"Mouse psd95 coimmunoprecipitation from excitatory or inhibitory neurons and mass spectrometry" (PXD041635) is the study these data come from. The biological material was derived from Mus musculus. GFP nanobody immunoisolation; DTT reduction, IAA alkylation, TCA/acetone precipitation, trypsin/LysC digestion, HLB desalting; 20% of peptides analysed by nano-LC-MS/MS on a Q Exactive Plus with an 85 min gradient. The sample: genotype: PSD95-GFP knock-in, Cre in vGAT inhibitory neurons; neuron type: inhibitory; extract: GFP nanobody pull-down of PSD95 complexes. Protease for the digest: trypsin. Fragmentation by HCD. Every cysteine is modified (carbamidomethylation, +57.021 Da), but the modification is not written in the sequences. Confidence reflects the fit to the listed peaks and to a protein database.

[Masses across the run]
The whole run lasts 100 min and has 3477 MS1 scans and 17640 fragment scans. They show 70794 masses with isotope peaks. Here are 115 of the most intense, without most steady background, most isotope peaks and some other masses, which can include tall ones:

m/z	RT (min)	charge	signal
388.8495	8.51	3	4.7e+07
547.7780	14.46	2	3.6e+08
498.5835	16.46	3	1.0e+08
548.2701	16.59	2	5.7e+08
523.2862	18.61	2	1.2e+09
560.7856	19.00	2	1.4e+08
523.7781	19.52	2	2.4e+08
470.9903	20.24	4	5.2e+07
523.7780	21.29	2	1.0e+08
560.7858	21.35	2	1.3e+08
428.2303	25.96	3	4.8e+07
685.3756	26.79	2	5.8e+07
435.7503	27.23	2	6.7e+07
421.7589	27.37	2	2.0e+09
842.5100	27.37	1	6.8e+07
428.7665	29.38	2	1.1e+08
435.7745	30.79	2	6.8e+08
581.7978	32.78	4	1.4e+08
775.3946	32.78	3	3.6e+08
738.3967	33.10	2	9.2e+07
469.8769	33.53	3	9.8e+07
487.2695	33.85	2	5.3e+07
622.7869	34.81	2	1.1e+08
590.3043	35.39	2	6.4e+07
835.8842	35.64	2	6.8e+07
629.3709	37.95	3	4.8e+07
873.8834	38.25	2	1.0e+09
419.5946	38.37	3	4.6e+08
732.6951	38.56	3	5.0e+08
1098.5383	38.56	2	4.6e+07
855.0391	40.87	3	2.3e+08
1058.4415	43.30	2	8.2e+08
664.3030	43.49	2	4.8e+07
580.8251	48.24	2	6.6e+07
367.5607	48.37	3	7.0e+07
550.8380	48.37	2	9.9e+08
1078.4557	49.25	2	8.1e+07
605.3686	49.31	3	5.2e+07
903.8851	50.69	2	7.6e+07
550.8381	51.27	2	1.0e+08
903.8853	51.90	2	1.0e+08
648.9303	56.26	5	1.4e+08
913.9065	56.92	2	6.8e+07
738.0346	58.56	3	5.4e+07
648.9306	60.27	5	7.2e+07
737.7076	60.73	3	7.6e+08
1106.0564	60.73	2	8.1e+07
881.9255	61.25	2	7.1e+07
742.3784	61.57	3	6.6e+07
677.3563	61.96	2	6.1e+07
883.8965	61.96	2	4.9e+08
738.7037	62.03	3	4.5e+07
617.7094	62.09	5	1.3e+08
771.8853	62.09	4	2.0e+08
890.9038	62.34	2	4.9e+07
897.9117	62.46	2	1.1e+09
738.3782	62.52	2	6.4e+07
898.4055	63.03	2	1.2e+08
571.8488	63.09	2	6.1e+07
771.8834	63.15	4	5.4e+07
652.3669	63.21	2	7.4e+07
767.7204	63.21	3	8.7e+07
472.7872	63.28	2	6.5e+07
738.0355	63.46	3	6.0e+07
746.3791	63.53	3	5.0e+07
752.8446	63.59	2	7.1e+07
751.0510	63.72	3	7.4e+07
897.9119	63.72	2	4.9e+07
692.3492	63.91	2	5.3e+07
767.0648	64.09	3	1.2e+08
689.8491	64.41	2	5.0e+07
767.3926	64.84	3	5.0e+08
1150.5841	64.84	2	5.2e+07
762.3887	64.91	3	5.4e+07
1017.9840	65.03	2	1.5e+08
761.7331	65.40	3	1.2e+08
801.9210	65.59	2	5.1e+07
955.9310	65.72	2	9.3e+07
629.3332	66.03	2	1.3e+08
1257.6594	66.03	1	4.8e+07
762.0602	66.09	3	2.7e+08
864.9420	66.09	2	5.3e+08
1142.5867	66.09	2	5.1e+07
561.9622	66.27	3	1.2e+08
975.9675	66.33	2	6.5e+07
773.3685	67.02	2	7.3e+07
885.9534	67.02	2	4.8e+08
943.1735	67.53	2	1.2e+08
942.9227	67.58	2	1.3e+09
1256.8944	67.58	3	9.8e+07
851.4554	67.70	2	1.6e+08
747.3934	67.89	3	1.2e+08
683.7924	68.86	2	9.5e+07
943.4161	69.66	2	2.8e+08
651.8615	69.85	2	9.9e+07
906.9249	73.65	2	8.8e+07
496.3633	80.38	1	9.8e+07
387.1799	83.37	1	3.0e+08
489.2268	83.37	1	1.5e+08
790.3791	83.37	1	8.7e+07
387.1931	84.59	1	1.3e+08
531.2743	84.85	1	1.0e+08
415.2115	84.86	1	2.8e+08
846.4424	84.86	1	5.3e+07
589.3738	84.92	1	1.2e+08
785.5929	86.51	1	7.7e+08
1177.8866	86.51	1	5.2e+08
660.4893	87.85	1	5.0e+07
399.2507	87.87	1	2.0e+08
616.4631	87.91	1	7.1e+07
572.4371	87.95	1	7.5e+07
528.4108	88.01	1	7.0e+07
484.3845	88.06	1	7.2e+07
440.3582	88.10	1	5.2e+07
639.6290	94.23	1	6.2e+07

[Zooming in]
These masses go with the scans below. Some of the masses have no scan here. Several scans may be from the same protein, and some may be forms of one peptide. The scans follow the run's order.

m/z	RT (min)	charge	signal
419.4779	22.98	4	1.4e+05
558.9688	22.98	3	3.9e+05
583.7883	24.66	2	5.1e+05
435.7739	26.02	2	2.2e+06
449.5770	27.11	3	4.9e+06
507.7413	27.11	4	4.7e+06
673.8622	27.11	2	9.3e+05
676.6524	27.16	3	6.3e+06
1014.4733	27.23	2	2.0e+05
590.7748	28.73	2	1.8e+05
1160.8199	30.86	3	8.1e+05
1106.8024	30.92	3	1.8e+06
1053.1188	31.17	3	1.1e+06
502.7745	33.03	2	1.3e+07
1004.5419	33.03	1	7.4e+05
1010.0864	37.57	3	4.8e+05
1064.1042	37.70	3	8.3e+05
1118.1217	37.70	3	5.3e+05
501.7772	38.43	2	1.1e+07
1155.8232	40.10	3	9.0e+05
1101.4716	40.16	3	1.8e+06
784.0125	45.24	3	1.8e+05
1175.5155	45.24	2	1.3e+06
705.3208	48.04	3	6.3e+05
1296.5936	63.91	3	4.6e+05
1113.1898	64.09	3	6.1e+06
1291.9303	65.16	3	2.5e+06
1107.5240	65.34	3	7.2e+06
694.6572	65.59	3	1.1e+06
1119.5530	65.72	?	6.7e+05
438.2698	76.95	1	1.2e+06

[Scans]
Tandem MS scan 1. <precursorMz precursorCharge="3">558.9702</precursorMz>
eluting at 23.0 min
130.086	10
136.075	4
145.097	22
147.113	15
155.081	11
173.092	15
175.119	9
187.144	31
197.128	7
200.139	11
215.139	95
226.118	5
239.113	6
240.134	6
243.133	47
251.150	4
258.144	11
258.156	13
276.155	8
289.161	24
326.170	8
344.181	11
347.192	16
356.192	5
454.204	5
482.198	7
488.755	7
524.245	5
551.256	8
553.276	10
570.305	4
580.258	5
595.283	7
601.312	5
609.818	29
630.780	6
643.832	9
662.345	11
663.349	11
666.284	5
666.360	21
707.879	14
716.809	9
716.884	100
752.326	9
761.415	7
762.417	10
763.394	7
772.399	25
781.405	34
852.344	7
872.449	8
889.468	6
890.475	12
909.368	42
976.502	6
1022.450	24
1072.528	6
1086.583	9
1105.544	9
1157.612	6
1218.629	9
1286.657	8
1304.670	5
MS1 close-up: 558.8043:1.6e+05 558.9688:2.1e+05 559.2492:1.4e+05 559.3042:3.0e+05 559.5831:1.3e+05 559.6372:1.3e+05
Ranked matches: {"LETLLEERESKAEK": "99%"}
Identified fragments:
y1 +K 147.113
y2 +E 276.155
y3 +A 347.192
y8 976.502
y8++ 488.755
y9 +E 1105.544
y9++ 553.276
y10 +L 1218.629
y10++ 609.818
y11++ +L 666.360
y12++ +T 716.884
y13++ +E 781.405
b2 +LE 243.133
b3 +T 344.181
y1-NH3 130.086
y2-H2O 258.144
y12-H2O++ 707.879
y13-H2O++ 772.399
b3-H2O 326.170
a2 215.139
KA internal 200.139

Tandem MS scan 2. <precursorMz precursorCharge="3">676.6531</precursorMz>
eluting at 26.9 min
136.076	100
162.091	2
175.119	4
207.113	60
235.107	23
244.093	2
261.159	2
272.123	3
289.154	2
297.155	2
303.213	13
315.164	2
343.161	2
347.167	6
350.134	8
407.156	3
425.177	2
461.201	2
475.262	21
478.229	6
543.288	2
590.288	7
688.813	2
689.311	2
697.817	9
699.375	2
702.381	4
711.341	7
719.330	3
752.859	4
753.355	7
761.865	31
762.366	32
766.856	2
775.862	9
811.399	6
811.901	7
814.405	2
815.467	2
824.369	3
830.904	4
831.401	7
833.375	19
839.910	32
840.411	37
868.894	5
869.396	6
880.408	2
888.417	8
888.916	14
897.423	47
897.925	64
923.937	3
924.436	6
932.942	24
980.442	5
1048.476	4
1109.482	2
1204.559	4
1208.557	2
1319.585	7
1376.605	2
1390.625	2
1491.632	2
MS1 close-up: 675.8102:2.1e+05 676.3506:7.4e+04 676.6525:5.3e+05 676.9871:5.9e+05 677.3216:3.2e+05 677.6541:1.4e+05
Ranked matches: {"YADGVTGRVEFNEDGDRK": "99%"}
Identified fragments:
y2 +RK 303.213
y4 +GD 475.262
y5 +D 590.288
y6 +E 719.330
y7 +N 833.375
y8 +F 980.442
y9 +E 1109.482
y10 +V 1208.557
y12++ +GR 711.341
y13++ +T 761.865
y14++ +V 811.399
y15++ +G 839.910
y16++ +D 897.423
y17++ +A 932.942
b2 +YA 235.107
b3 +D 350.134
b4 +G 407.156
y13-H2O++ 752.859
y13-NH3++ 753.355
y15-H2O++ 830.904
y15-NH3++ 831.401
y16-H2O++ 888.417
y16-NH3++ 888.916
y17-H2O++ 923.937
y17-NH3++ 924.436
a2 207.113
NE internal 244.093
DGV internal 272.123
GVTG internal 315.164
ADGV internal 343.161
immonium Y 136.076
y13++ iso1 762.366
y14++ iso1 811.901
y15++ iso1 840.411
y16++ iso1 897.925

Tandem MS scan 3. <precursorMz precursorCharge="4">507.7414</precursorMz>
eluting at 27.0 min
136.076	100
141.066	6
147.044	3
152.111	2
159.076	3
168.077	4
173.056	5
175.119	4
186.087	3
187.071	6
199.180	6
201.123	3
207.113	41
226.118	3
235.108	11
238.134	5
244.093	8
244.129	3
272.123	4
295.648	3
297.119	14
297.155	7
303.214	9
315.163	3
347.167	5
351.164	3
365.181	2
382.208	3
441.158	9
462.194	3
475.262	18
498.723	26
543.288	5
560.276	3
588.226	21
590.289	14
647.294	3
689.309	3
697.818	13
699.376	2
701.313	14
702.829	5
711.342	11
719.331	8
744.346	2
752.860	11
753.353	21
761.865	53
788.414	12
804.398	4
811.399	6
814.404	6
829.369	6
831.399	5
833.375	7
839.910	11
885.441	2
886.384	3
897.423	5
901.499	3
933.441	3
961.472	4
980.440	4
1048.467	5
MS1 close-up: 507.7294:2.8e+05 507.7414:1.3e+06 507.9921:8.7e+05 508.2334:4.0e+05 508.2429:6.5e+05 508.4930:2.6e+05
Same neutral mass as scan 2, at another charge and at about the same time. Recurring here: that scan's y6, y7, y8, y12++, y13++, y14++, y15++ and y16++.
Ranked matches: {"YADGVTGRVEFNEDGDRK": "99%"}
Identified fragments:
y2 +RK 303.214
y2++ 152.111
y4 +GD 475.262
y4++ 238.134
y5 +D 590.289
y5++ 295.648
y6 +E 719.331
y7 +N 833.375
y8 +F 980.440
y12++ 711.342
y13++ +T 761.865
y14++ +V 811.399
y15++ +G 839.910
y15+++ 560.276
y16++ +D 897.423
b2 +YA 235.108
y6-H2O++ 351.164
y12-NH3++ 702.829
y13-H2O++ 752.860
y13-NH3++ 753.353
y15-NH3++ 831.399
a2 207.113
TG-H2O internal 141.066
TG internal 159.076
DG internal 173.056
AD internal 187.071
VT internal 201.123
NE internal 244.093
DGV internal 272.123
immonium Y 136.076

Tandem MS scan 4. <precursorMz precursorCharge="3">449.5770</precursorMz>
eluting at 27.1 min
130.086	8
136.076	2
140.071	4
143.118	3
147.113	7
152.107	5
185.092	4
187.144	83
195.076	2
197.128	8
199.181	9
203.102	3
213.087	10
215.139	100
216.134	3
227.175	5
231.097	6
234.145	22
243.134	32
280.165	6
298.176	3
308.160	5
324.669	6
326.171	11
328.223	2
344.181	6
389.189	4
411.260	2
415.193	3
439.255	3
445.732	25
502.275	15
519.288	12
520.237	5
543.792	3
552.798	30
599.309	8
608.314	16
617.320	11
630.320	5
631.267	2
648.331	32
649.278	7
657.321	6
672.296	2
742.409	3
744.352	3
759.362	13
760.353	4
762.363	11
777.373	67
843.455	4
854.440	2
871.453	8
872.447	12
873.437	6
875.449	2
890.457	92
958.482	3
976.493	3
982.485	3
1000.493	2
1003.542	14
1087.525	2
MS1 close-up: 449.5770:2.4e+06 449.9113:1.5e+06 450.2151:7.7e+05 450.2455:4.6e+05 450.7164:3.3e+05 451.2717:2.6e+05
Relative to scan 1, the neutral mass is about 328.18 Da lighter. Shared peaks include scan 1's b2, b3 and y1. Moved by the same mass, divided by the ion's charge: that scan's y8 to 648.331 (y5 here), y8++ to 324.669 (y5++ here), y9 to 777.373 (y6 here), y9++ to 389.189 (y6++ here), y10 to 890.457 (y7 here).
Ranked matches: {"LETLLEERESK": "99%"}
Identified fragments:
y1 +K 147.113
y2 +S 234.145
y4 +RE 519.288
y5 +E 648.331
y5++ 324.669
y6 +E 777.373
y6++ 389.189
y7 +L 890.457
y7++ 445.732
y8 +L 1003.542
y8++ 502.275
y9++ +T 552.798
y10++ +E 617.320
b2 +LE 243.134
b3 +T 344.181
y1-NH3 130.086
y2-H2O 216.134
y5-H2O 630.320
y6-H2O 759.362
y6-NH3 760.353
y7-H2O 872.447
y7-NH3 873.437
y9-H2O++ 543.792
y10-H2O++ 608.314
b3-H2O 326.171
b4-H2O 439.255
a2 215.139
LL-CO internal 199.181
ET-CO internal 203.102
ET-H2O internal 213.087
LL internal 227.175
ET internal 231.097
TLL internal 328.223
EER internal 415.193

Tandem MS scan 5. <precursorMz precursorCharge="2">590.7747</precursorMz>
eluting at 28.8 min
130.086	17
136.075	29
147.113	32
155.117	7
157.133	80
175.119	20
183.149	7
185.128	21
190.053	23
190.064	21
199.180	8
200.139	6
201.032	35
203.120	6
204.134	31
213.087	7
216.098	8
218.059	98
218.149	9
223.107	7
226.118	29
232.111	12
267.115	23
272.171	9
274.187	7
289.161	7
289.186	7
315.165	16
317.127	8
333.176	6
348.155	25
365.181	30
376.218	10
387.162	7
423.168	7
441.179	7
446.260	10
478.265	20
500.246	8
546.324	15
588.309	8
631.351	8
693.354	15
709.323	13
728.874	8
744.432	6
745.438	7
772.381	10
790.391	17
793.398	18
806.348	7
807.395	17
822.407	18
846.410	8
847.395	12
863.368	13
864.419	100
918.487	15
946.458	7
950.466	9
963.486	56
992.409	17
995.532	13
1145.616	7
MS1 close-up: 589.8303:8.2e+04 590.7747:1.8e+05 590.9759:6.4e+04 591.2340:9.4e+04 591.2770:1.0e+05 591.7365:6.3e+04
Ranked matches: {"GCVGNTNIW[Dioxidation]K": "90%"}
Identified fragments:
y1 +K 147.113
y2 +W[Dioxidation] 365.181
y3 +I 478.265
y5 +TN 693.354
y6 +N 807.395
y7 +G 864.419
y8 +V 963.486
b2 +GC 218.059
b3 +V 317.127
y1-NH3 130.086
y2-NH3 348.155
y7-H2O 846.410
y7-NH3 847.395
y8-NH3 946.458
a2 190.064
NT internal 216.098
GNTN internal 387.162

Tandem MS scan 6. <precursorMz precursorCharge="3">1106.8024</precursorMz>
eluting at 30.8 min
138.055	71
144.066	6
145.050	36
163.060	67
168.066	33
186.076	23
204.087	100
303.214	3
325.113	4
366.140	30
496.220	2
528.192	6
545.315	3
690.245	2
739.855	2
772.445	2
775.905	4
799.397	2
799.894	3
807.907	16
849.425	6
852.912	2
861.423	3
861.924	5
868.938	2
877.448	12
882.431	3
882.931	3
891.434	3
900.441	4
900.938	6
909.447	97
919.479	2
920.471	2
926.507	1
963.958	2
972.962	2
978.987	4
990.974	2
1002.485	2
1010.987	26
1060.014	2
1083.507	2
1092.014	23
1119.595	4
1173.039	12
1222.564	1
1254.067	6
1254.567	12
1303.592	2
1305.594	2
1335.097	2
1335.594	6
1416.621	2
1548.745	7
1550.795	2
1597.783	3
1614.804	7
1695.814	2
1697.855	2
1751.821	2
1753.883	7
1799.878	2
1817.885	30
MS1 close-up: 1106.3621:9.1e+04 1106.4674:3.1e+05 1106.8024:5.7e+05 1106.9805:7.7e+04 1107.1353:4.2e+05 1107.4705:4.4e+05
Ranked matches: {"FAN[Glycan:HexNAc2Hex8]YSIM[Oxidation]NLQNRK with an M+1 precursor": "90%"}
Identified fragments:
y2 +RK 303.214
y4 +QN 545.315
y6 +NL 772.445
y7 +M[Oxidation] 919.479
y9 +SI 1119.595
b4 496.220
oxonium HexNAc fragment 138.055
oxonium HexNAc fragment 144.066
oxonium HexNAc-2H2O 168.066
oxonium HexNAc-H2O 186.076
oxonium HexNAc 204.087
oxonium HexHexNAc 366.140
oxonium Hex2HexNAc 528.192
Y0++ 807.907
Y1++ 909.447
Y2++ 1010.987
Y3++ 1092.014
Y4++ 1173.039
Y5++ 1254.067
Y0 1614.804
Y1 1817.885
Y5++ iso1 1254.567

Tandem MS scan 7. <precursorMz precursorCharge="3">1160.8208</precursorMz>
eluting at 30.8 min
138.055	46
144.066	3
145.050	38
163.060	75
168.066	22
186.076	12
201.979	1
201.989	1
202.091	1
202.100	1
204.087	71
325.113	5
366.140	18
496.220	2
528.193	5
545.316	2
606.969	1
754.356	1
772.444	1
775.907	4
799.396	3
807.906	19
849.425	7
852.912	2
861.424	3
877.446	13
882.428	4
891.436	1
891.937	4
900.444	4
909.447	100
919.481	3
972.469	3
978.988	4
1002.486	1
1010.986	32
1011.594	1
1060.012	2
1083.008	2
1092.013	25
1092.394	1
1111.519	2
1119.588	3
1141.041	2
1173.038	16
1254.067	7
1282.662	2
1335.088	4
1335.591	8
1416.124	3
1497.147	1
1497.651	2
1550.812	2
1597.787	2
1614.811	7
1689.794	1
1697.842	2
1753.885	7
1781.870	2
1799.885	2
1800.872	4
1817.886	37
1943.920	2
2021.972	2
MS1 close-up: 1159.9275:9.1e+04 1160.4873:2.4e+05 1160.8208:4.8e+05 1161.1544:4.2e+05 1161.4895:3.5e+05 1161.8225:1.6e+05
Ranked matches: {"FAN[Glycan:HexNAc2Hex9]YSIM[Oxidation]NLQNRK with an M+1 precursor": "90%"}
Identified fragments:
y4 545.316
y6 +NL 772.444
y7 +M[Oxidation] 919.481
y9 +SI 1119.588
y10 +Y 1282.662
b4 496.220
oxonium HexNAc fragment 138.055
oxonium HexNAc fragment 144.066
oxonium HexNAc-2H2O 168.066
oxonium HexNAc-H2O 186.076
oxonium HexNAc 204.087
oxonium HexHexNAc 366.140
oxonium Hex2HexNAc 528.193
Y0++ 807.906
Y1++ 909.447
Y2++ 1010.986
Y3++ 1092.013
Y4++ 1173.038
Y5++ 1254.067
Y0 1614.811
Y1 1817.886

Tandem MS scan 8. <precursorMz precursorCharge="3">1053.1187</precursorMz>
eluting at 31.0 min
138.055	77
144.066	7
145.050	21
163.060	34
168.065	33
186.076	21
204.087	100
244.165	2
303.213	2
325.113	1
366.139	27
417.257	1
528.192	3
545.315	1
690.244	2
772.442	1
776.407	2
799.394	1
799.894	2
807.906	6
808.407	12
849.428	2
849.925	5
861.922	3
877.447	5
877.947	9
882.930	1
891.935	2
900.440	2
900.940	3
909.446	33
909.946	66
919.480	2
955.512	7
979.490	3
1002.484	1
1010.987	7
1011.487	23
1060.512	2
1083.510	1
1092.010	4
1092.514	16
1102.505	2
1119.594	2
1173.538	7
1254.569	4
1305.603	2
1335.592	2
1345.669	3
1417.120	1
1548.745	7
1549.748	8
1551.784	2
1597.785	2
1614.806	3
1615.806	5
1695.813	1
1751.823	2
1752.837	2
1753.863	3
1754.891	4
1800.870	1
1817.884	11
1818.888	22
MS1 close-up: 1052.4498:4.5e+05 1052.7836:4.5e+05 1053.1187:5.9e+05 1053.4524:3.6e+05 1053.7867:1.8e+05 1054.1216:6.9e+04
Ranked matches: {"FAN[Glycan:HexNAc2Hex7]YSIM[Oxidation]NLQNRK with an M+2 precursor": "90%"}
Identified fragments:
y2 +RK 303.213
y3 +N 417.257
y4 +Q 545.315
y6 +NL 772.442
y7 +M[Oxidation] 919.480
y9 +SI 1119.594
oxonium HexNAc fragment 138.055
oxonium HexNAc fragment 144.066
oxonium HexNAc-2H2O 168.065
oxonium HexNAc-H2O 186.076
oxonium HexNAc 204.087
oxonium HexHexNAc 366.139
oxonium Hex2HexNAc 528.192
Y0++ 807.906
Y1++ 909.446
Y2++ 1010.987
Y3++ 1092.010
Y0 1614.806
Y1 1817.884
Y0++ iso1 808.407
Y1++ iso1 909.946
Y2++ iso1 1011.487
Y3++ iso1 1092.514
Y0 iso1 1615.806
Y1 iso1 1818.888

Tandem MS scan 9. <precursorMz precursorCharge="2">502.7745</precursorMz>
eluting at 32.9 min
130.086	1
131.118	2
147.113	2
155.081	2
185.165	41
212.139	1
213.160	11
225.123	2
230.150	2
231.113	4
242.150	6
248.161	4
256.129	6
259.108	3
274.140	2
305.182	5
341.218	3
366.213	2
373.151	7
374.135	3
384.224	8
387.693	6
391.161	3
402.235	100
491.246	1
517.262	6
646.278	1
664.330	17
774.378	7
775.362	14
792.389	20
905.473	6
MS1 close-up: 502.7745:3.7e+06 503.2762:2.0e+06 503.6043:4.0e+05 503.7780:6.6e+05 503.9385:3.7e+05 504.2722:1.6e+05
Ranked matches: {"VLQFDPGTK": "99%"}
Identified fragments:
y1 +K 147.113
y2 +T 248.161
y3 +G 305.182
y4 +P 402.235
y5 +D 517.262
y6 +F 664.330
y7 +Q 792.389
y8 +L 905.473
b2 +VL 213.160
b3 +Q 341.218
y1-NH3 130.086
y2-H2O 230.150
y4-H2O 384.224
y7-H2O 774.378
y7-NH3 775.362
y7-H2O++ 387.693
a2 185.165
PG internal 155.081
LQ internal 242.150
PGT internal 256.129
QFD internal 391.161

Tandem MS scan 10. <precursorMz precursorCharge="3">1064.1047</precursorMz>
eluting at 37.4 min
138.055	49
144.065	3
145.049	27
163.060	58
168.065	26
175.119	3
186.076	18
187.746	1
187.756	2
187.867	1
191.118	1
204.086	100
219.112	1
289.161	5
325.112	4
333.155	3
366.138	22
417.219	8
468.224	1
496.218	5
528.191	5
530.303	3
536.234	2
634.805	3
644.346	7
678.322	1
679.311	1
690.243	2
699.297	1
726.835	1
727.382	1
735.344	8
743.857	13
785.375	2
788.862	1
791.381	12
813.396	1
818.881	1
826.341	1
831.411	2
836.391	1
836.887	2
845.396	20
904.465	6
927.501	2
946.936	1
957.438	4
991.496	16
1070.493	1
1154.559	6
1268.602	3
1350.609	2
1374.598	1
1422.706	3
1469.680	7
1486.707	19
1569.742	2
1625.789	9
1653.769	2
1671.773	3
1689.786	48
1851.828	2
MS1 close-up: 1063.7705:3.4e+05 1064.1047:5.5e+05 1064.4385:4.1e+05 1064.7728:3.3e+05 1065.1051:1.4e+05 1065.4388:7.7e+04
Ranked matches: {"FAN[Glycan:HexNAc2Hex8]YSIM[Oxidation]NLQNR with an M+1 precursor": "90%"}
Identified fragments:
y1 +R 175.119
y2 +N 289.161
y3 +Q 417.219
y4 +L 530.303
y5 +N 644.346
y6 +M[Oxidation] 791.381
y7 +I 904.465
y8 +S 991.496
y9 +Y 1154.559
y10 +N 1268.602
y10++ 634.805
b2 +FA 219.112
b3 +N 333.155
b4 +Y 496.218
b9 1070.493
y6-CH4SO 727.382
y8-CH4SO 927.501
b6-H2O 678.322
b6-NH3 679.311
b7-NH3 826.341
a2 191.118
a4 468.224
oxonium HexNAc fragment 138.055
oxonium HexNAc fragment 144.065
oxonium HexNAc-2H2O 168.065
oxonium HexNAc-H2O 186.076
oxonium HexNAc 204.086
oxonium HexHexNAc 366.138
oxonium Hex2HexNAc 528.191
Y0++ 743.857
Y1++ 845.396
Y2++ 946.936
Y0 1486.707
Y1 1689.786

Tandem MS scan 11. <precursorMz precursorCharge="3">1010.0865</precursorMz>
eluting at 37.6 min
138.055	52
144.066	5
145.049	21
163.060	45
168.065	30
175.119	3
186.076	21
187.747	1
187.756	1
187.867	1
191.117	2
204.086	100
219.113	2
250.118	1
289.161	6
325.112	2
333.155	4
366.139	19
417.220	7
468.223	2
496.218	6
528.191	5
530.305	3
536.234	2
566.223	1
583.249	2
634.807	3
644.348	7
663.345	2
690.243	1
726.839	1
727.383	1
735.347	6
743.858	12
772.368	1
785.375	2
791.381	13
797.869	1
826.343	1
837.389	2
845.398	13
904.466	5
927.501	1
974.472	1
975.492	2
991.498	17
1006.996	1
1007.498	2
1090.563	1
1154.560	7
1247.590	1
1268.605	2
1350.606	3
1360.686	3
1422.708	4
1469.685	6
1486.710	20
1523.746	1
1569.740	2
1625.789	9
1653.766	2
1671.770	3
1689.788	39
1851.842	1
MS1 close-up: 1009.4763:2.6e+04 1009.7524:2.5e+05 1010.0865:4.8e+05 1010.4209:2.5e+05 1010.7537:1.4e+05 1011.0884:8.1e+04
Ranked matches: {"FAN[Glycan:HexNAc2Hex7]YSIM[Oxidation]NLQNR with an M+1 precursor": "90%"}
Identified fragments:
y1 +R 175.119
y2 +N 289.161
y3 +Q 417.220
y4 +L 530.305
y5 +N 644.348
y6 +M[Oxidation] 791.381
y7 +I 904.466
y8 +S 991.498
y9 +Y 1154.560
y10 +N 1268.605
y10++ 634.807
b2 +FA 219.113
b3 +N 333.155
b4 +Y 496.218
b5 +S 583.249
y6-CH4SO 727.383
y8-CH4SO 927.501
y8-NH3 974.472
y9-CH4SO 1090.563
b5-NH3 566.223
b7-NH3 826.343
a2 191.117
a4 468.223
oxonium HexNAc fragment 138.055
oxonium HexNAc fragment 144.066
oxonium HexNAc-2H2O 168.065
oxonium HexNAc-H2O 186.076
oxonium HexNAc 204.086
oxonium HexHexNAc 366.139
oxonium Hex2HexNAc 528.191
Y0++ 743.858
Y1++ 845.398
Y0 1486.710
Y1 1689.788

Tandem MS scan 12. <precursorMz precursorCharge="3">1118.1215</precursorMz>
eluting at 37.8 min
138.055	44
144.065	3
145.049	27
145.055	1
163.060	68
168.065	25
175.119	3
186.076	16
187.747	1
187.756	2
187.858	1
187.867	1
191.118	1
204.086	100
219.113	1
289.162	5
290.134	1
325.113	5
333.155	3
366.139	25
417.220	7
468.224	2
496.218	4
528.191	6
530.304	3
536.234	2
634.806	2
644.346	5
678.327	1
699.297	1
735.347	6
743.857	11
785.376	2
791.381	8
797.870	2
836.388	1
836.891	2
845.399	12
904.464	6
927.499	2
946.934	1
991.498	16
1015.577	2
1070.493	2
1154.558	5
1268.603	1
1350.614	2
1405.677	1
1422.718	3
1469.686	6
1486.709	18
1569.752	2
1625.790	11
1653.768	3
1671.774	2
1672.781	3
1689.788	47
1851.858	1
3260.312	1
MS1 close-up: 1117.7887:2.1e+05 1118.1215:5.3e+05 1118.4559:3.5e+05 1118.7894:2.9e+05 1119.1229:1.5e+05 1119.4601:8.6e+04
Ranked matches: {"FAN[Glycan:HexNAc2Hex9]YSIM[Oxidation]NLQNR with an M+1 precursor": "90%"}
Identified fragments:
y1 +R 175.119
y2 +N 289.162
y3 +Q 417.220
y4 +L 530.304
y5 +N 644.346
y6 +M[Oxidation] 791.381
y7 +I 904.464
y8 +S 991.498
y9 +Y 1154.558
y10 +N 1268.603
y10++ 634.806
b2 +FA 219.113
b3 +N 333.155
b4 +Y 496.218
b9 1070.493
y8-CH4SO 927.499
b6-H2O 678.327
a2 191.118
a4 468.224
oxonium HexNAc fragment 138.055
oxonium HexNAc fragment 144.065
oxonium HexNAc-2H2O 168.065
oxonium HexNAc-H2O 186.076
oxonium HexNAc 204.086
oxonium HexHexNAc 366.139
oxonium Hex2HexNAc 528.191
Y0++ 743.857
Y1++ 845.399
Y2++ 946.934
Y0 1486.709
Y1 1689.788

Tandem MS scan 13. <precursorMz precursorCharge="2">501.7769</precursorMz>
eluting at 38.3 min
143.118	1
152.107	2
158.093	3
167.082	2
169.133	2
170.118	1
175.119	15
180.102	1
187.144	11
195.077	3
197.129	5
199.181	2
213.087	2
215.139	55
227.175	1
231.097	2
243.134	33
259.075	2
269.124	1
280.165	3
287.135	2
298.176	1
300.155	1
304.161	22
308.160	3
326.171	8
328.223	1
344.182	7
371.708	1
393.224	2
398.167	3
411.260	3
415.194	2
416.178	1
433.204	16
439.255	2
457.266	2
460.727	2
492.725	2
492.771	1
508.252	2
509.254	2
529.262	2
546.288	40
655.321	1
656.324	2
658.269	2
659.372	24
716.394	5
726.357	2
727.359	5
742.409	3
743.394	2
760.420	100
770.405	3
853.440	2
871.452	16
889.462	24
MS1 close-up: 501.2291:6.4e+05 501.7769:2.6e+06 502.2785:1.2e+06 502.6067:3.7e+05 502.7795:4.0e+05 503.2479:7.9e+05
Compared with scan 4, this peptide measures about 344.17 Da lighter. The peaks in common include scan 4's b2 and b3. Moved by the same mass: scan 4's y4 to 175.119 (y1 here), y5 to 304.161 (y2 here), y6 to 433.204 (y3 here), y7 to 546.288 (y4 here), y8 to 659.372 (y5 here).
Ranked matches: {"LETLLEER": "99%"}
Identified fragments:
y1 +R 175.119
y2 +E 304.161
y3 +E 433.204
y4 +L 546.288
y5 +L 659.372
y6 +T 760.420
y7 +E 889.462
b2 +LE 243.134
b3 +T 344.182
b4 +L 457.266
y1-NH3 158.093
y2-NH3 287.135
y3-H2O 415.194
y3-NH3 416.178
y4-NH3 529.262
y6-H2O 742.409
y6-NH3 743.394
y6-H2O++ 371.708
y7-H2O 871.452
b3-H2O 326.171
b4-H2O 439.255
a2 215.139
parent-H2O++ 492.771
LL-CO internal 199.181
ET-H2O internal 213.087
LL internal 227.175
ET internal 231.097
TLL internal 328.223

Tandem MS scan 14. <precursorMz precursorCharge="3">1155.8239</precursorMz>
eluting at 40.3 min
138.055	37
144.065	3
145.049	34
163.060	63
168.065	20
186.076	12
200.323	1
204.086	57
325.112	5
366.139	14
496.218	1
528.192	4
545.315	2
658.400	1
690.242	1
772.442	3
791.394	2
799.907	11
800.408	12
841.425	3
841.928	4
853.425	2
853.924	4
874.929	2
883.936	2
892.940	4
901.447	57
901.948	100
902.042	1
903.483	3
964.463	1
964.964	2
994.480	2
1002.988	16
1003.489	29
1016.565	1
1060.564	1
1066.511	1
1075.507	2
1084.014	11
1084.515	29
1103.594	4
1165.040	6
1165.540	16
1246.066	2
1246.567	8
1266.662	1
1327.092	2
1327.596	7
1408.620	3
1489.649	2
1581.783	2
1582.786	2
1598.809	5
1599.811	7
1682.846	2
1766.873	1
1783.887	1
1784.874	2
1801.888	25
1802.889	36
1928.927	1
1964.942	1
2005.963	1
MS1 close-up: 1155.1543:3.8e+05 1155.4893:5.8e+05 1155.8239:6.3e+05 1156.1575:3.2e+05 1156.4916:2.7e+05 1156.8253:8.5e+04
Ranked matches: {"FAN[Glycan:HexNAc2Hex9]YSIMNLQNRK with an M+2 precursor": "90%"}
Identified fragments:
y4 545.315
y5 +L 658.400
y6 +N 772.442
y7 +M 903.483
y8 +I 1016.565
y9 +S 1103.594
y10 +Y 1266.662
b4 496.218
b10-NH3 1165.540
oxonium HexNAc fragment 138.055
oxonium HexNAc fragment 144.065
oxonium HexNAc-2H2O 168.065
oxonium HexNAc-H2O 186.076
oxonium HexNAc 204.086
oxonium HexHexNAc 366.139
oxonium Hex2HexNAc 528.192
Y0++ 799.907
Y1++ 901.447
Y2++ 1002.988
Y3++ 1084.014
Y4++ 1165.040
Y5++ 1246.066
Y0 1598.809
Y1 1801.888
Y0++ iso1 800.408
Y1++ iso1 901.948
Y2++ iso1 1003.489
Y3++ iso1 1084.515
Y5++ iso1 1246.567
Y0 iso1 1599.811
Y1 iso1 1802.889

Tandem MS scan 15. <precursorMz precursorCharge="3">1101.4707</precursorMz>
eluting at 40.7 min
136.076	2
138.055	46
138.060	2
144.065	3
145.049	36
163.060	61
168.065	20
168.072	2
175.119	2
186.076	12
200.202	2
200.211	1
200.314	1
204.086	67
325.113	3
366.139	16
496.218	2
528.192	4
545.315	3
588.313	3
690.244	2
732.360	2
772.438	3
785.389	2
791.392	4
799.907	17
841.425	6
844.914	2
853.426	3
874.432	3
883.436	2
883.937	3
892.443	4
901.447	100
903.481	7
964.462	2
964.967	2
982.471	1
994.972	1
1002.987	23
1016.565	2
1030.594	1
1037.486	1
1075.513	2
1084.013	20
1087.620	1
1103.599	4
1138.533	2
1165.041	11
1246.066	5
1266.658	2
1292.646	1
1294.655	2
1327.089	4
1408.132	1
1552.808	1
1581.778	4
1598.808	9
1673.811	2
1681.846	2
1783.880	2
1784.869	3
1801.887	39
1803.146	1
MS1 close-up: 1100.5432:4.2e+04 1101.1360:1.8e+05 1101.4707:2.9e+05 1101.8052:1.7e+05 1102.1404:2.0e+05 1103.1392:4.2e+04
Ranked matches: {"FAN[Glycan:HexNAc2Hex8]YSIMNLQNRK with an M+1 precursor": "90%"}
Identified fragments:
y4 545.315
y6 +NL 772.438
y7 +M 903.481
y8 +I 1016.565
y9 +S 1103.599
y10 +Y 1266.658
b4 496.218
oxonium HexNAc fragment 138.055
oxonium HexNAc fragment 144.065
oxonium HexNAc-2H2O 168.065
oxonium HexNAc-H2O 186.076
oxonium HexNAc 204.086
oxonium HexHexNAc 366.139
oxonium Hex2HexNAc 528.192
Y0++ 799.907
Y1++ 901.447
Y2++ 1002.987
Y3++ 1084.013
Y4++ 1165.041
Y5++ 1246.066
Y0 1598.808
Y1 1801.887
immonium Y 136.076

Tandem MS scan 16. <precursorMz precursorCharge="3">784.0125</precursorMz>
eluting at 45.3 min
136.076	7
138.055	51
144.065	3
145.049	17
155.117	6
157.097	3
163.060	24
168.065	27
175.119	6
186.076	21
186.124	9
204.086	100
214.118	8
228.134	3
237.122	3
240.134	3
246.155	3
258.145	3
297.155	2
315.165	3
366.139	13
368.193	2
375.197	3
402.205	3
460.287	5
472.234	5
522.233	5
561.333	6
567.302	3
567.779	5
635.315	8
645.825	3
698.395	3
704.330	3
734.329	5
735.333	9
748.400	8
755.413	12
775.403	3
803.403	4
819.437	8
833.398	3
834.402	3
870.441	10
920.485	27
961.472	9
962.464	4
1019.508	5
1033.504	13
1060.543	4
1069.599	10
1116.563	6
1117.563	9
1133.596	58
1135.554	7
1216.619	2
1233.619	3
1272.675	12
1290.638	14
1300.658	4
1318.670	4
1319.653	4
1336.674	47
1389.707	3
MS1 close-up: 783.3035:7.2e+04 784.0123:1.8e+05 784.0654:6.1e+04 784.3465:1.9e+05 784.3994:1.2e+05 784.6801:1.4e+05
Ranked matches: {"N[Glycan:HexNAc2Hex5]VTALLM[Oxidation]EAR": "90%"}
Identified fragments:
y1 +R 175.119
y2 +A 246.155
y3 +E 375.197
y4 +M[Oxidation] 522.233
y5 +L 635.315
y6 +L 748.400
y7 +A 819.437
y8 +T 920.485
b2 +NV 214.118
b3 +T 315.165
b3-H2O 297.155
b4-H2O 368.193
b8-H2O 870.441
a2 186.124
oxonium HexNAc fragment 138.055
oxonium HexNAc fragment 144.065
oxonium HexNAc-2H2O 168.065
oxonium HexNAc-H2O 186.076
oxonium HexNAc 204.086
oxonium HexHexNAc 366.139
Y0++ 567.302
Y0 1133.596
Y1 1336.674

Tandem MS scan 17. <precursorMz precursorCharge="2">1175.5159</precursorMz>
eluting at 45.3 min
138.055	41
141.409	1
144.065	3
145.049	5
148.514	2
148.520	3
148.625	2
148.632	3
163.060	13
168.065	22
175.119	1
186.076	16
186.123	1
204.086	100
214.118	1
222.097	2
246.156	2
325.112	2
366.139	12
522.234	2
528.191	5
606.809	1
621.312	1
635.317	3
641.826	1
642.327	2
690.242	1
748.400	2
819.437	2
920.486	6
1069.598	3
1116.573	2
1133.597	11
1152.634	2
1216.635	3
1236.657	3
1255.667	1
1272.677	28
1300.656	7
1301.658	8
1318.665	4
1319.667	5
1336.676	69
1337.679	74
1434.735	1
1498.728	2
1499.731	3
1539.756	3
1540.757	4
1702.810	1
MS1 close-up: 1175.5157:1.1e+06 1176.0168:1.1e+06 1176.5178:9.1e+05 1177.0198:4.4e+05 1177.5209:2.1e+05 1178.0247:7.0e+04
Ranked matches: {"N[Glycan:HexNAc2Hex5]VTALLM[Oxidation]EAR": "90%"}
Identified fragments:
y1 +R 175.119
y2 +A 246.156
y4 +M[Oxidation]E 522.234
y5 +L 635.317
y6 +L 748.400
y7 +A 819.437
y8 +T 920.486
b2 +NV 214.118
a2 186.123
oxonium HexNAc fragment 138.055
oxonium HexNAc fragment 144.065
oxonium HexNAc-2H2O 168.065
oxonium HexNAc-H2O 186.076
oxonium HexNAc 204.086
oxonium HexHexNAc 366.139
oxonium Hex2HexNAc 528.191
Y0 1133.597
Y1 1336.676
Y2 1539.756
Y1 iso1 1337.679
Y2 iso1 1540.757

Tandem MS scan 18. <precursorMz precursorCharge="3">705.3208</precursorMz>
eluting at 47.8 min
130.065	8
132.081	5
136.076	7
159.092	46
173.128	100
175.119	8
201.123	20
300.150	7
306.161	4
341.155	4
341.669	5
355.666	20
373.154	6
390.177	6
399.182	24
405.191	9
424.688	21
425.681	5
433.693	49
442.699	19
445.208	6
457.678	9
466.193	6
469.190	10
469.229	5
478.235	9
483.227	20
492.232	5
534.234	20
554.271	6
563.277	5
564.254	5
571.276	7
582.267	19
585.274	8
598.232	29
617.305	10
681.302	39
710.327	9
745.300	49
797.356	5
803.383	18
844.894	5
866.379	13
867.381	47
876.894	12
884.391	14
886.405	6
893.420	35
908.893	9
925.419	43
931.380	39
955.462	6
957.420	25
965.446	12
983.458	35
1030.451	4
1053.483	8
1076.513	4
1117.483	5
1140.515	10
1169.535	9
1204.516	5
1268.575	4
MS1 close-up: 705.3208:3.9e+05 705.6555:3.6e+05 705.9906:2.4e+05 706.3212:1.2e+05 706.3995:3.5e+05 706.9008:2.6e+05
Ranked matches: {"TVPPYSHQSSVWFEM[Oxidation]M[Oxidation]R": "99%"}
Identified fragments:
y1 +R 175.119
y3 +M[Oxidation]M[Oxidation] 469.190
y4 +E 598.232
y5 +F 745.300
y5++ 373.154
y6 +W 931.380
y6++ 466.193
y7 +V 1030.451
y8 +S 1117.483
y9 +S 1204.516
y14++ 908.893
y15++ +P 957.420
b2 +TV 201.123
y3-CH4SO 405.191
y4-CH4SO 534.234
y5-CH4SO 681.302
y5-CH4SO++ 341.155
y6-CH4SO 867.381
y6-NH3++ 457.678
y8-CH4SO 1053.483
y9-CH4SO 1140.515
y10-CH4SO 1268.575
y14-CH4SO++ 876.894
y15-CH4SO++ 925.419
b8-NH3 893.420
a2 173.128
PPYS internal 445.208
PPYSH internal 582.267
PPYSHQ internal 710.327
immonium Y 136.076
immonium W 159.092

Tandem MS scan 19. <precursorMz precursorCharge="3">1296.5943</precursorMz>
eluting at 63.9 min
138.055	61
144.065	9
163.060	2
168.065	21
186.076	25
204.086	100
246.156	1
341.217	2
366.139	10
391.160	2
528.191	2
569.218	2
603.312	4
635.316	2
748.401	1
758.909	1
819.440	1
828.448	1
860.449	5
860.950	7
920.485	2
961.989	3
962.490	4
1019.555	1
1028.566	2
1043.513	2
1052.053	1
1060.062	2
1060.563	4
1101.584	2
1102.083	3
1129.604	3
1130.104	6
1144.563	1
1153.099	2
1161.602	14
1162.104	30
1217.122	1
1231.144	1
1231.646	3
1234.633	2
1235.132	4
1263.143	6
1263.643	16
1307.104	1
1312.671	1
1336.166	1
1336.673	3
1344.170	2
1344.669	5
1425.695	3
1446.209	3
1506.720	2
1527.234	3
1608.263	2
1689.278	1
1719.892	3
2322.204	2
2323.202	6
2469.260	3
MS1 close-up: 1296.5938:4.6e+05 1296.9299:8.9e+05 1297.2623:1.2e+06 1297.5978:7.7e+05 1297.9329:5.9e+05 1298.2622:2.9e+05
Ranked matches: {"VLQFDPGTKN[Glycan:HexNAc4Hex5Fuc1]VTALLM[Oxidation]EAR": "90%"}
Identified fragments:
y2 +AR 246.156
y5 +LM[Oxidation]E 635.316
y6 +L 748.401
y7 +A 819.440
y8 +T 920.485
y9 +V 1019.555
y14++ 758.909
b3 +VLQ 341.217
b5 +FD 603.312
oxonium HexNAc fragment 138.055
oxonium HexNAc fragment 144.065
oxonium HexNAc-2H2O 168.065
oxonium HexNAc-H2O 186.076
oxonium HexNAc 204.086
oxonium HexHexNAc 366.139
oxonium Hex2HexNAc 528.191
Y0++ 1060.062
Y1++ 1161.602
Y1+Fuc++ 1234.633
Y2++ 1263.143
Y2+Fuc++ 1336.166
Y3++ 1344.170
Y1 2322.204
QFD internal 391.160
Y0++ iso1 1060.563
Y1++ iso1 1162.104
Y1+Fuc++ iso1 1235.132
Y2++ iso1 1263.643
Y2+Fuc++ iso1 1336.673
Y3++ iso1 1344.669
Y1 iso1 2323.202

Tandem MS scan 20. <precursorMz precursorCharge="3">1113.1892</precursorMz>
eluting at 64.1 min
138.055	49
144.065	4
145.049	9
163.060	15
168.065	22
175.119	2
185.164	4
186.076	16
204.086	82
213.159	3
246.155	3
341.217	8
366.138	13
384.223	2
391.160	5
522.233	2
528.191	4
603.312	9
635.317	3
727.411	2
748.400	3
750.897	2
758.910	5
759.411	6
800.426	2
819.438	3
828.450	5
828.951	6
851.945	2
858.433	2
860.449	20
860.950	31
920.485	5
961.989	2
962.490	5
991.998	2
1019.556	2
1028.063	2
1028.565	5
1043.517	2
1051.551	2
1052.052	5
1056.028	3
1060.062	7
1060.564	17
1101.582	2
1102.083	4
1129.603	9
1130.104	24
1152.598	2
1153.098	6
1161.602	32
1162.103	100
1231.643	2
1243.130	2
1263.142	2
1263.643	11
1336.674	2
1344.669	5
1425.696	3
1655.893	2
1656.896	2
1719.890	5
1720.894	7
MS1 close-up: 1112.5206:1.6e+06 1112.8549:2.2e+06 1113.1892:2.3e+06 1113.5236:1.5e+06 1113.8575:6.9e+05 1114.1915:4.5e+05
Ranked matches: {"VLQFDPGTKN[Glycan:HexNAc2Hex5]VTALLM[Oxidation]EAR with an M+2 precursor": "90%"}
Identified fragments:
y1 +R 175.119
y2 +A 246.155
y4 +M[Oxidation]E 522.233
y5 +L 635.317
y6 +L 748.400
y7 +A 819.438
y8 +T 920.485
y9 +V 1019.556
y14++ 758.910
b2 +VL 213.159
b3 +Q 341.217
b5 +FD 603.312
b8 +PGT 858.433
a2 185.164
oxonium HexNAc fragment 138.055
oxonium HexNAc fragment 144.065
oxonium HexNAc-2H2O 168.065
oxonium HexNAc-H2O 186.076
oxonium HexNAc 204.086
oxonium HexHexNAc 366.138
oxonium Hex2HexNAc 528.191
Y0++ 1060.062
Y1++ 1161.602
Y2++ 1263.142
PGTK internal 384.223
QFD internal 391.160
y14++ iso1 759.411
Y0++ iso1 1060.564
Y1++ iso1 1162.103
Y2++ iso1 1263.643

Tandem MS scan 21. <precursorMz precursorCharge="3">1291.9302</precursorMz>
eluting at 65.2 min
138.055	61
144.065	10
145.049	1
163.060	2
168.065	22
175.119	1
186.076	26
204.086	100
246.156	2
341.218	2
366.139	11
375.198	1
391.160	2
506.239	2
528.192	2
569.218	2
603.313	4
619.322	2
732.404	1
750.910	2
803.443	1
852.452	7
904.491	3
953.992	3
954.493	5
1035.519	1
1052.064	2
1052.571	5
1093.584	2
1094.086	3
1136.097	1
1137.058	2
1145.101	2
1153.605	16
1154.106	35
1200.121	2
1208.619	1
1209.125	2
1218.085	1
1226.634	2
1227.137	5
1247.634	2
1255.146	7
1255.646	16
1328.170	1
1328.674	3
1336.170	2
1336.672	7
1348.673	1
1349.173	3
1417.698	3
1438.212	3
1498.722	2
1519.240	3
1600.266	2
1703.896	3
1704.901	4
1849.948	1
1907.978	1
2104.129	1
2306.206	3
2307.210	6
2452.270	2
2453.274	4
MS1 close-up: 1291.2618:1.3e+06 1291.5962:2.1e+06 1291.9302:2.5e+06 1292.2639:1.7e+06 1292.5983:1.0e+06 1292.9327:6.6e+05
Ranked matches: {"VLQFDPGTKN[Glycan:HexNAc4Hex5Fuc1]VTALLMEAR with an M+2 precursor": "90%"}
Identified fragments:
y1 +R 175.119
y2 +A 246.156
y3 +E 375.198
y4 +M 506.239
y5 +L 619.322
y6 +L 732.404
y7 +A 803.443
y8 +T 904.491
y14++ 750.910
b3 +VLQ 341.218
b5 +FD 603.313
oxonium HexNAc fragment 138.055
oxonium HexNAc fragment 144.065
oxonium HexNAc-2H2O 168.065
oxonium HexNAc-H2O 186.076
oxonium HexNAc 204.086
oxonium HexHexNAc 366.139
oxonium Hex2HexNAc 528.192
Y0++ 1052.064
Y1++ 1153.605
Y1+Fuc++ 1226.634
Y2++ 1255.146
Y2+Fuc++ 1328.170
Y3++ 1336.170
Y1 2306.206
Y1+Fuc 2452.270
QFD internal 391.160
Y0++ iso1 1052.571
Y1++ iso1 1154.106
Y1+Fuc++ iso1 1227.137
Y2++ iso1 1255.646
Y2+Fuc++ iso1 1328.674
Y3++ iso1 1336.672
Y1 iso1 2307.210
Y1+Fuc iso1 2453.274

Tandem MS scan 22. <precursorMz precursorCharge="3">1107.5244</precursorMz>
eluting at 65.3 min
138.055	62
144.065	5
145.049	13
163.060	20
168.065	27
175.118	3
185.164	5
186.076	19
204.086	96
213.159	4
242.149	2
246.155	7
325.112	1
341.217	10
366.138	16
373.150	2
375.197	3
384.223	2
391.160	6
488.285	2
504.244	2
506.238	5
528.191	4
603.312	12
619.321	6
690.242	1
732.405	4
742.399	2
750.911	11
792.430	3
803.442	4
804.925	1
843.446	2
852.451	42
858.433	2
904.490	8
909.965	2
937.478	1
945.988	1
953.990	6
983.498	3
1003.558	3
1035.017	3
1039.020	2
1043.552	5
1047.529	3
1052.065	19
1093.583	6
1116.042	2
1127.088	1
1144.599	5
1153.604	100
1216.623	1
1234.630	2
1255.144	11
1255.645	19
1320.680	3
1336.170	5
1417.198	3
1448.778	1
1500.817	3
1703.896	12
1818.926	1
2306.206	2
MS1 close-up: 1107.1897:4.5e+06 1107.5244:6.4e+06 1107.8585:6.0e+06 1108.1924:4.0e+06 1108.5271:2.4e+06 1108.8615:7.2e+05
Ranked matches: {"VLQFDPGTKN[Glycan:HexNAc2Hex5]VTALLMEAR with an M+1 precursor": "90%"}
Identified fragments:
y1 +R 175.118
y2 +A 246.155
y3 +E 375.197
y4 +M 506.238
y5 +L 619.321
y6 +L 732.405
y7 +A 803.442
y8 +T 904.490
y9 +V 1003.558
y14 1500.817
y14++ 750.911
y17++ +QFD 945.988
b2 +VL 213.159
b3 +Q 341.217
b4 +F 488.285
b5 +D 603.312
b8 +PGT 858.433
y14-NH3++ 742.399
y17-NH3++ 937.478
a2 185.164
oxonium HexNAc fragment 138.055
oxonium HexNAc fragment 144.065
oxonium HexNAc-2H2O 168.065
oxonium HexNAc-H2O 186.076
oxonium HexNAc 204.086
oxonium HexHexNAc 366.138
oxonium Hex2HexNAc 528.191
Y0++ 1052.065
Y1++ 1153.604
Y2++ 1255.144
Y3++ 1336.170
Y4++ 1417.198
Y1 2306.206
LQ internal 242.149
PGTK internal 384.223
QFD internal 391.160
LQFD internal 504.244
Y2++ iso1 1255.645

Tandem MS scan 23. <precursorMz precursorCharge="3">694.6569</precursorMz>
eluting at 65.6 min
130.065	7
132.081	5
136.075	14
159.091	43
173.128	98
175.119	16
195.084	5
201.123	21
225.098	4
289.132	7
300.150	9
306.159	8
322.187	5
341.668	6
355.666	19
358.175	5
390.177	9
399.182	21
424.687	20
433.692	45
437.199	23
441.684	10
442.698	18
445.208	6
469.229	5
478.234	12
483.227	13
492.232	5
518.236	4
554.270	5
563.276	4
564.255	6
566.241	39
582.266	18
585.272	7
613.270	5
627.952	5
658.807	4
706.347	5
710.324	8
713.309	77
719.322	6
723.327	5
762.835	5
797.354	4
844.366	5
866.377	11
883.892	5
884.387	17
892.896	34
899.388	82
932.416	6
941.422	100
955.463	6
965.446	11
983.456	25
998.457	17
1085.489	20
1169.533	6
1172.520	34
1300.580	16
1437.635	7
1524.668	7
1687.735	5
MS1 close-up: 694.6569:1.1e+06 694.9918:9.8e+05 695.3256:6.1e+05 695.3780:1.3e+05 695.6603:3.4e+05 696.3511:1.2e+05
Against scan 18, this peptide measures about 31.99 Da lighter. Shared peaks include that scan's b2 and y1. Moved by the same mass: scan 18's y3 to 437.199, y4 to 566.241, y5 to 713.309, y6 to 899.388, y7 to 998.457.
Ranked matches: {"TVPPYSHQSSVWFEMMR": "99%"}
Identified fragments:
y1 +R 175.119
y2 +M 306.159
y3 +M 437.199
y4 +E 566.241
y5 +F 713.309
y6 +W 899.388
y7 +V 998.457
y8 +S 1085.489
y9 +S 1172.520
y10 +Q 1300.580
y11 +H 1437.635
y11++ 719.322
y12 +S 1524.668
y12++ 762.835
y13 +Y 1687.735
y13++ 844.366
y14++ +P 892.896
y15++ +P 941.422
y15+++ 627.952
b2 +TV 201.123
y2-NH3 289.132
y6-NH3++ 441.684
y11-H2O++ 710.324
y14-H2O++ 883.892
y14-NH3++ 884.387
y15-H2O++ 932.416
a2 173.128
SH internal 225.098
PPY internal 358.175
PPYS internal 445.208
PPYSH internal 582.266
PYSHQ internal 613.270
immonium Y 136.075
immonium W 159.091

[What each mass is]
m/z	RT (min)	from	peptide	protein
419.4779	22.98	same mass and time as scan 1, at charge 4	LETLLEERESKAEK	Grin1
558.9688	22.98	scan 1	LETLLEERESKAEK	Grin1
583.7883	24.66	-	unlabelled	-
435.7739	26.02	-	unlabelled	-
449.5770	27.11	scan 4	LETLLEERESK	Grin1
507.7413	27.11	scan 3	YADGVTGRVEFNEDGDRK	Grin1
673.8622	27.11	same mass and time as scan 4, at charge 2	LETLLEERESK	Grin1
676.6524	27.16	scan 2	YADGVTGRVEFNEDGDRK	Grin1
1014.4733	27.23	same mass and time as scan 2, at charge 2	YADGVTGRVEFNEDGDRK	Grin1
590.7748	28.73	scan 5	GCVGNTNIW[Dioxidation]K	Grin1
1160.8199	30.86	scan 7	FAN[Glycan:HexNAc2Hex9]YSIM[Oxidation]NLQNRK with an M+1 precursor	Grin1
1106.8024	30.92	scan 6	FAN[Glycan:HexNAc2Hex8]YSIM[Oxidation]NLQNRK with an M+1 precursor	Grin1
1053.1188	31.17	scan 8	FAN[Glycan:HexNAc2Hex7]YSIM[Oxidation]NLQNRK with an M+2 precursor	Grin1
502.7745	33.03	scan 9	VLQFDPGTK	Grin1
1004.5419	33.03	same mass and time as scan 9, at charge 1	VLQFDPGTK	Grin1
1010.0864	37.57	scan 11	FAN[Glycan:HexNAc2Hex7]YSIM[Oxidation]NLQNR with an M+1 precursor	Grin1
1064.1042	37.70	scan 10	FAN[Glycan:HexNAc2Hex8]YSIM[Oxidation]NLQNR with an M+1 precursor	Grin1
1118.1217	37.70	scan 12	FAN[Glycan:HexNAc2Hex9]YSIM[Oxidation]NLQNR with an M+1 precursor	Grin1
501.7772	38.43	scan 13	LETLLEER	Grin1
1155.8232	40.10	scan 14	FAN[Glycan:HexNAc2Hex9]YSIMNLQNRK with an M+2 precursor	Grin1
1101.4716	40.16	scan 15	FAN[Glycan:HexNAc2Hex8]YSIMNLQNRK with an M+1 precursor	Grin1
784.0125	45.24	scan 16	N[Glycan:HexNAc2Hex5]VTALLM[Oxidation]EAR	Grin1
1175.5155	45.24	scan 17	N[Glycan:HexNAc2Hex5]VTALLM[Oxidation]EAR	Grin1
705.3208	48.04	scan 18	TVPPYSHQSSVWFEM[Oxidation]M[Oxidation]R	Grin1
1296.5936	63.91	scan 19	VLQFDPGTKN[Glycan:HexNAc4Hex5Fuc1]VTALLM[Oxidation]EAR	Grin1
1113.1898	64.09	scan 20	VLQFDPGTKN[Glycan:HexNAc2Hex5]VTALLM[Oxidation]EAR with an M+2 precursor	Grin1
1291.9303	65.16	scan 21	VLQFDPGTKN[Glycan:HexNAc4Hex5Fuc1]VTALLMEAR with an M+2 precursor	Grin1
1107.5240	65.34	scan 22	VLQFDPGTKN[Glycan:HexNAc2Hex5]VTALLMEAR with an M+1 precursor	Grin1
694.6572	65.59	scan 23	TVPPYSHQSSVWFEMMR	Grin1
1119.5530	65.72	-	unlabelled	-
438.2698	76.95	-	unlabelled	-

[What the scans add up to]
- Scans 1, 2, 3, 4, 5, 6, 7, 8, 9, 10, 11, 12, 13, 14, 15, 16, 17, 18, 19, 20, 21, 22 and 23: 11 peptides of Glutamate receptor ionotropic, NMDA 1 (Grin1, P35438). These scans cover residues 140-156, 180-212, 307-316 and 330-360 of its 938 residues.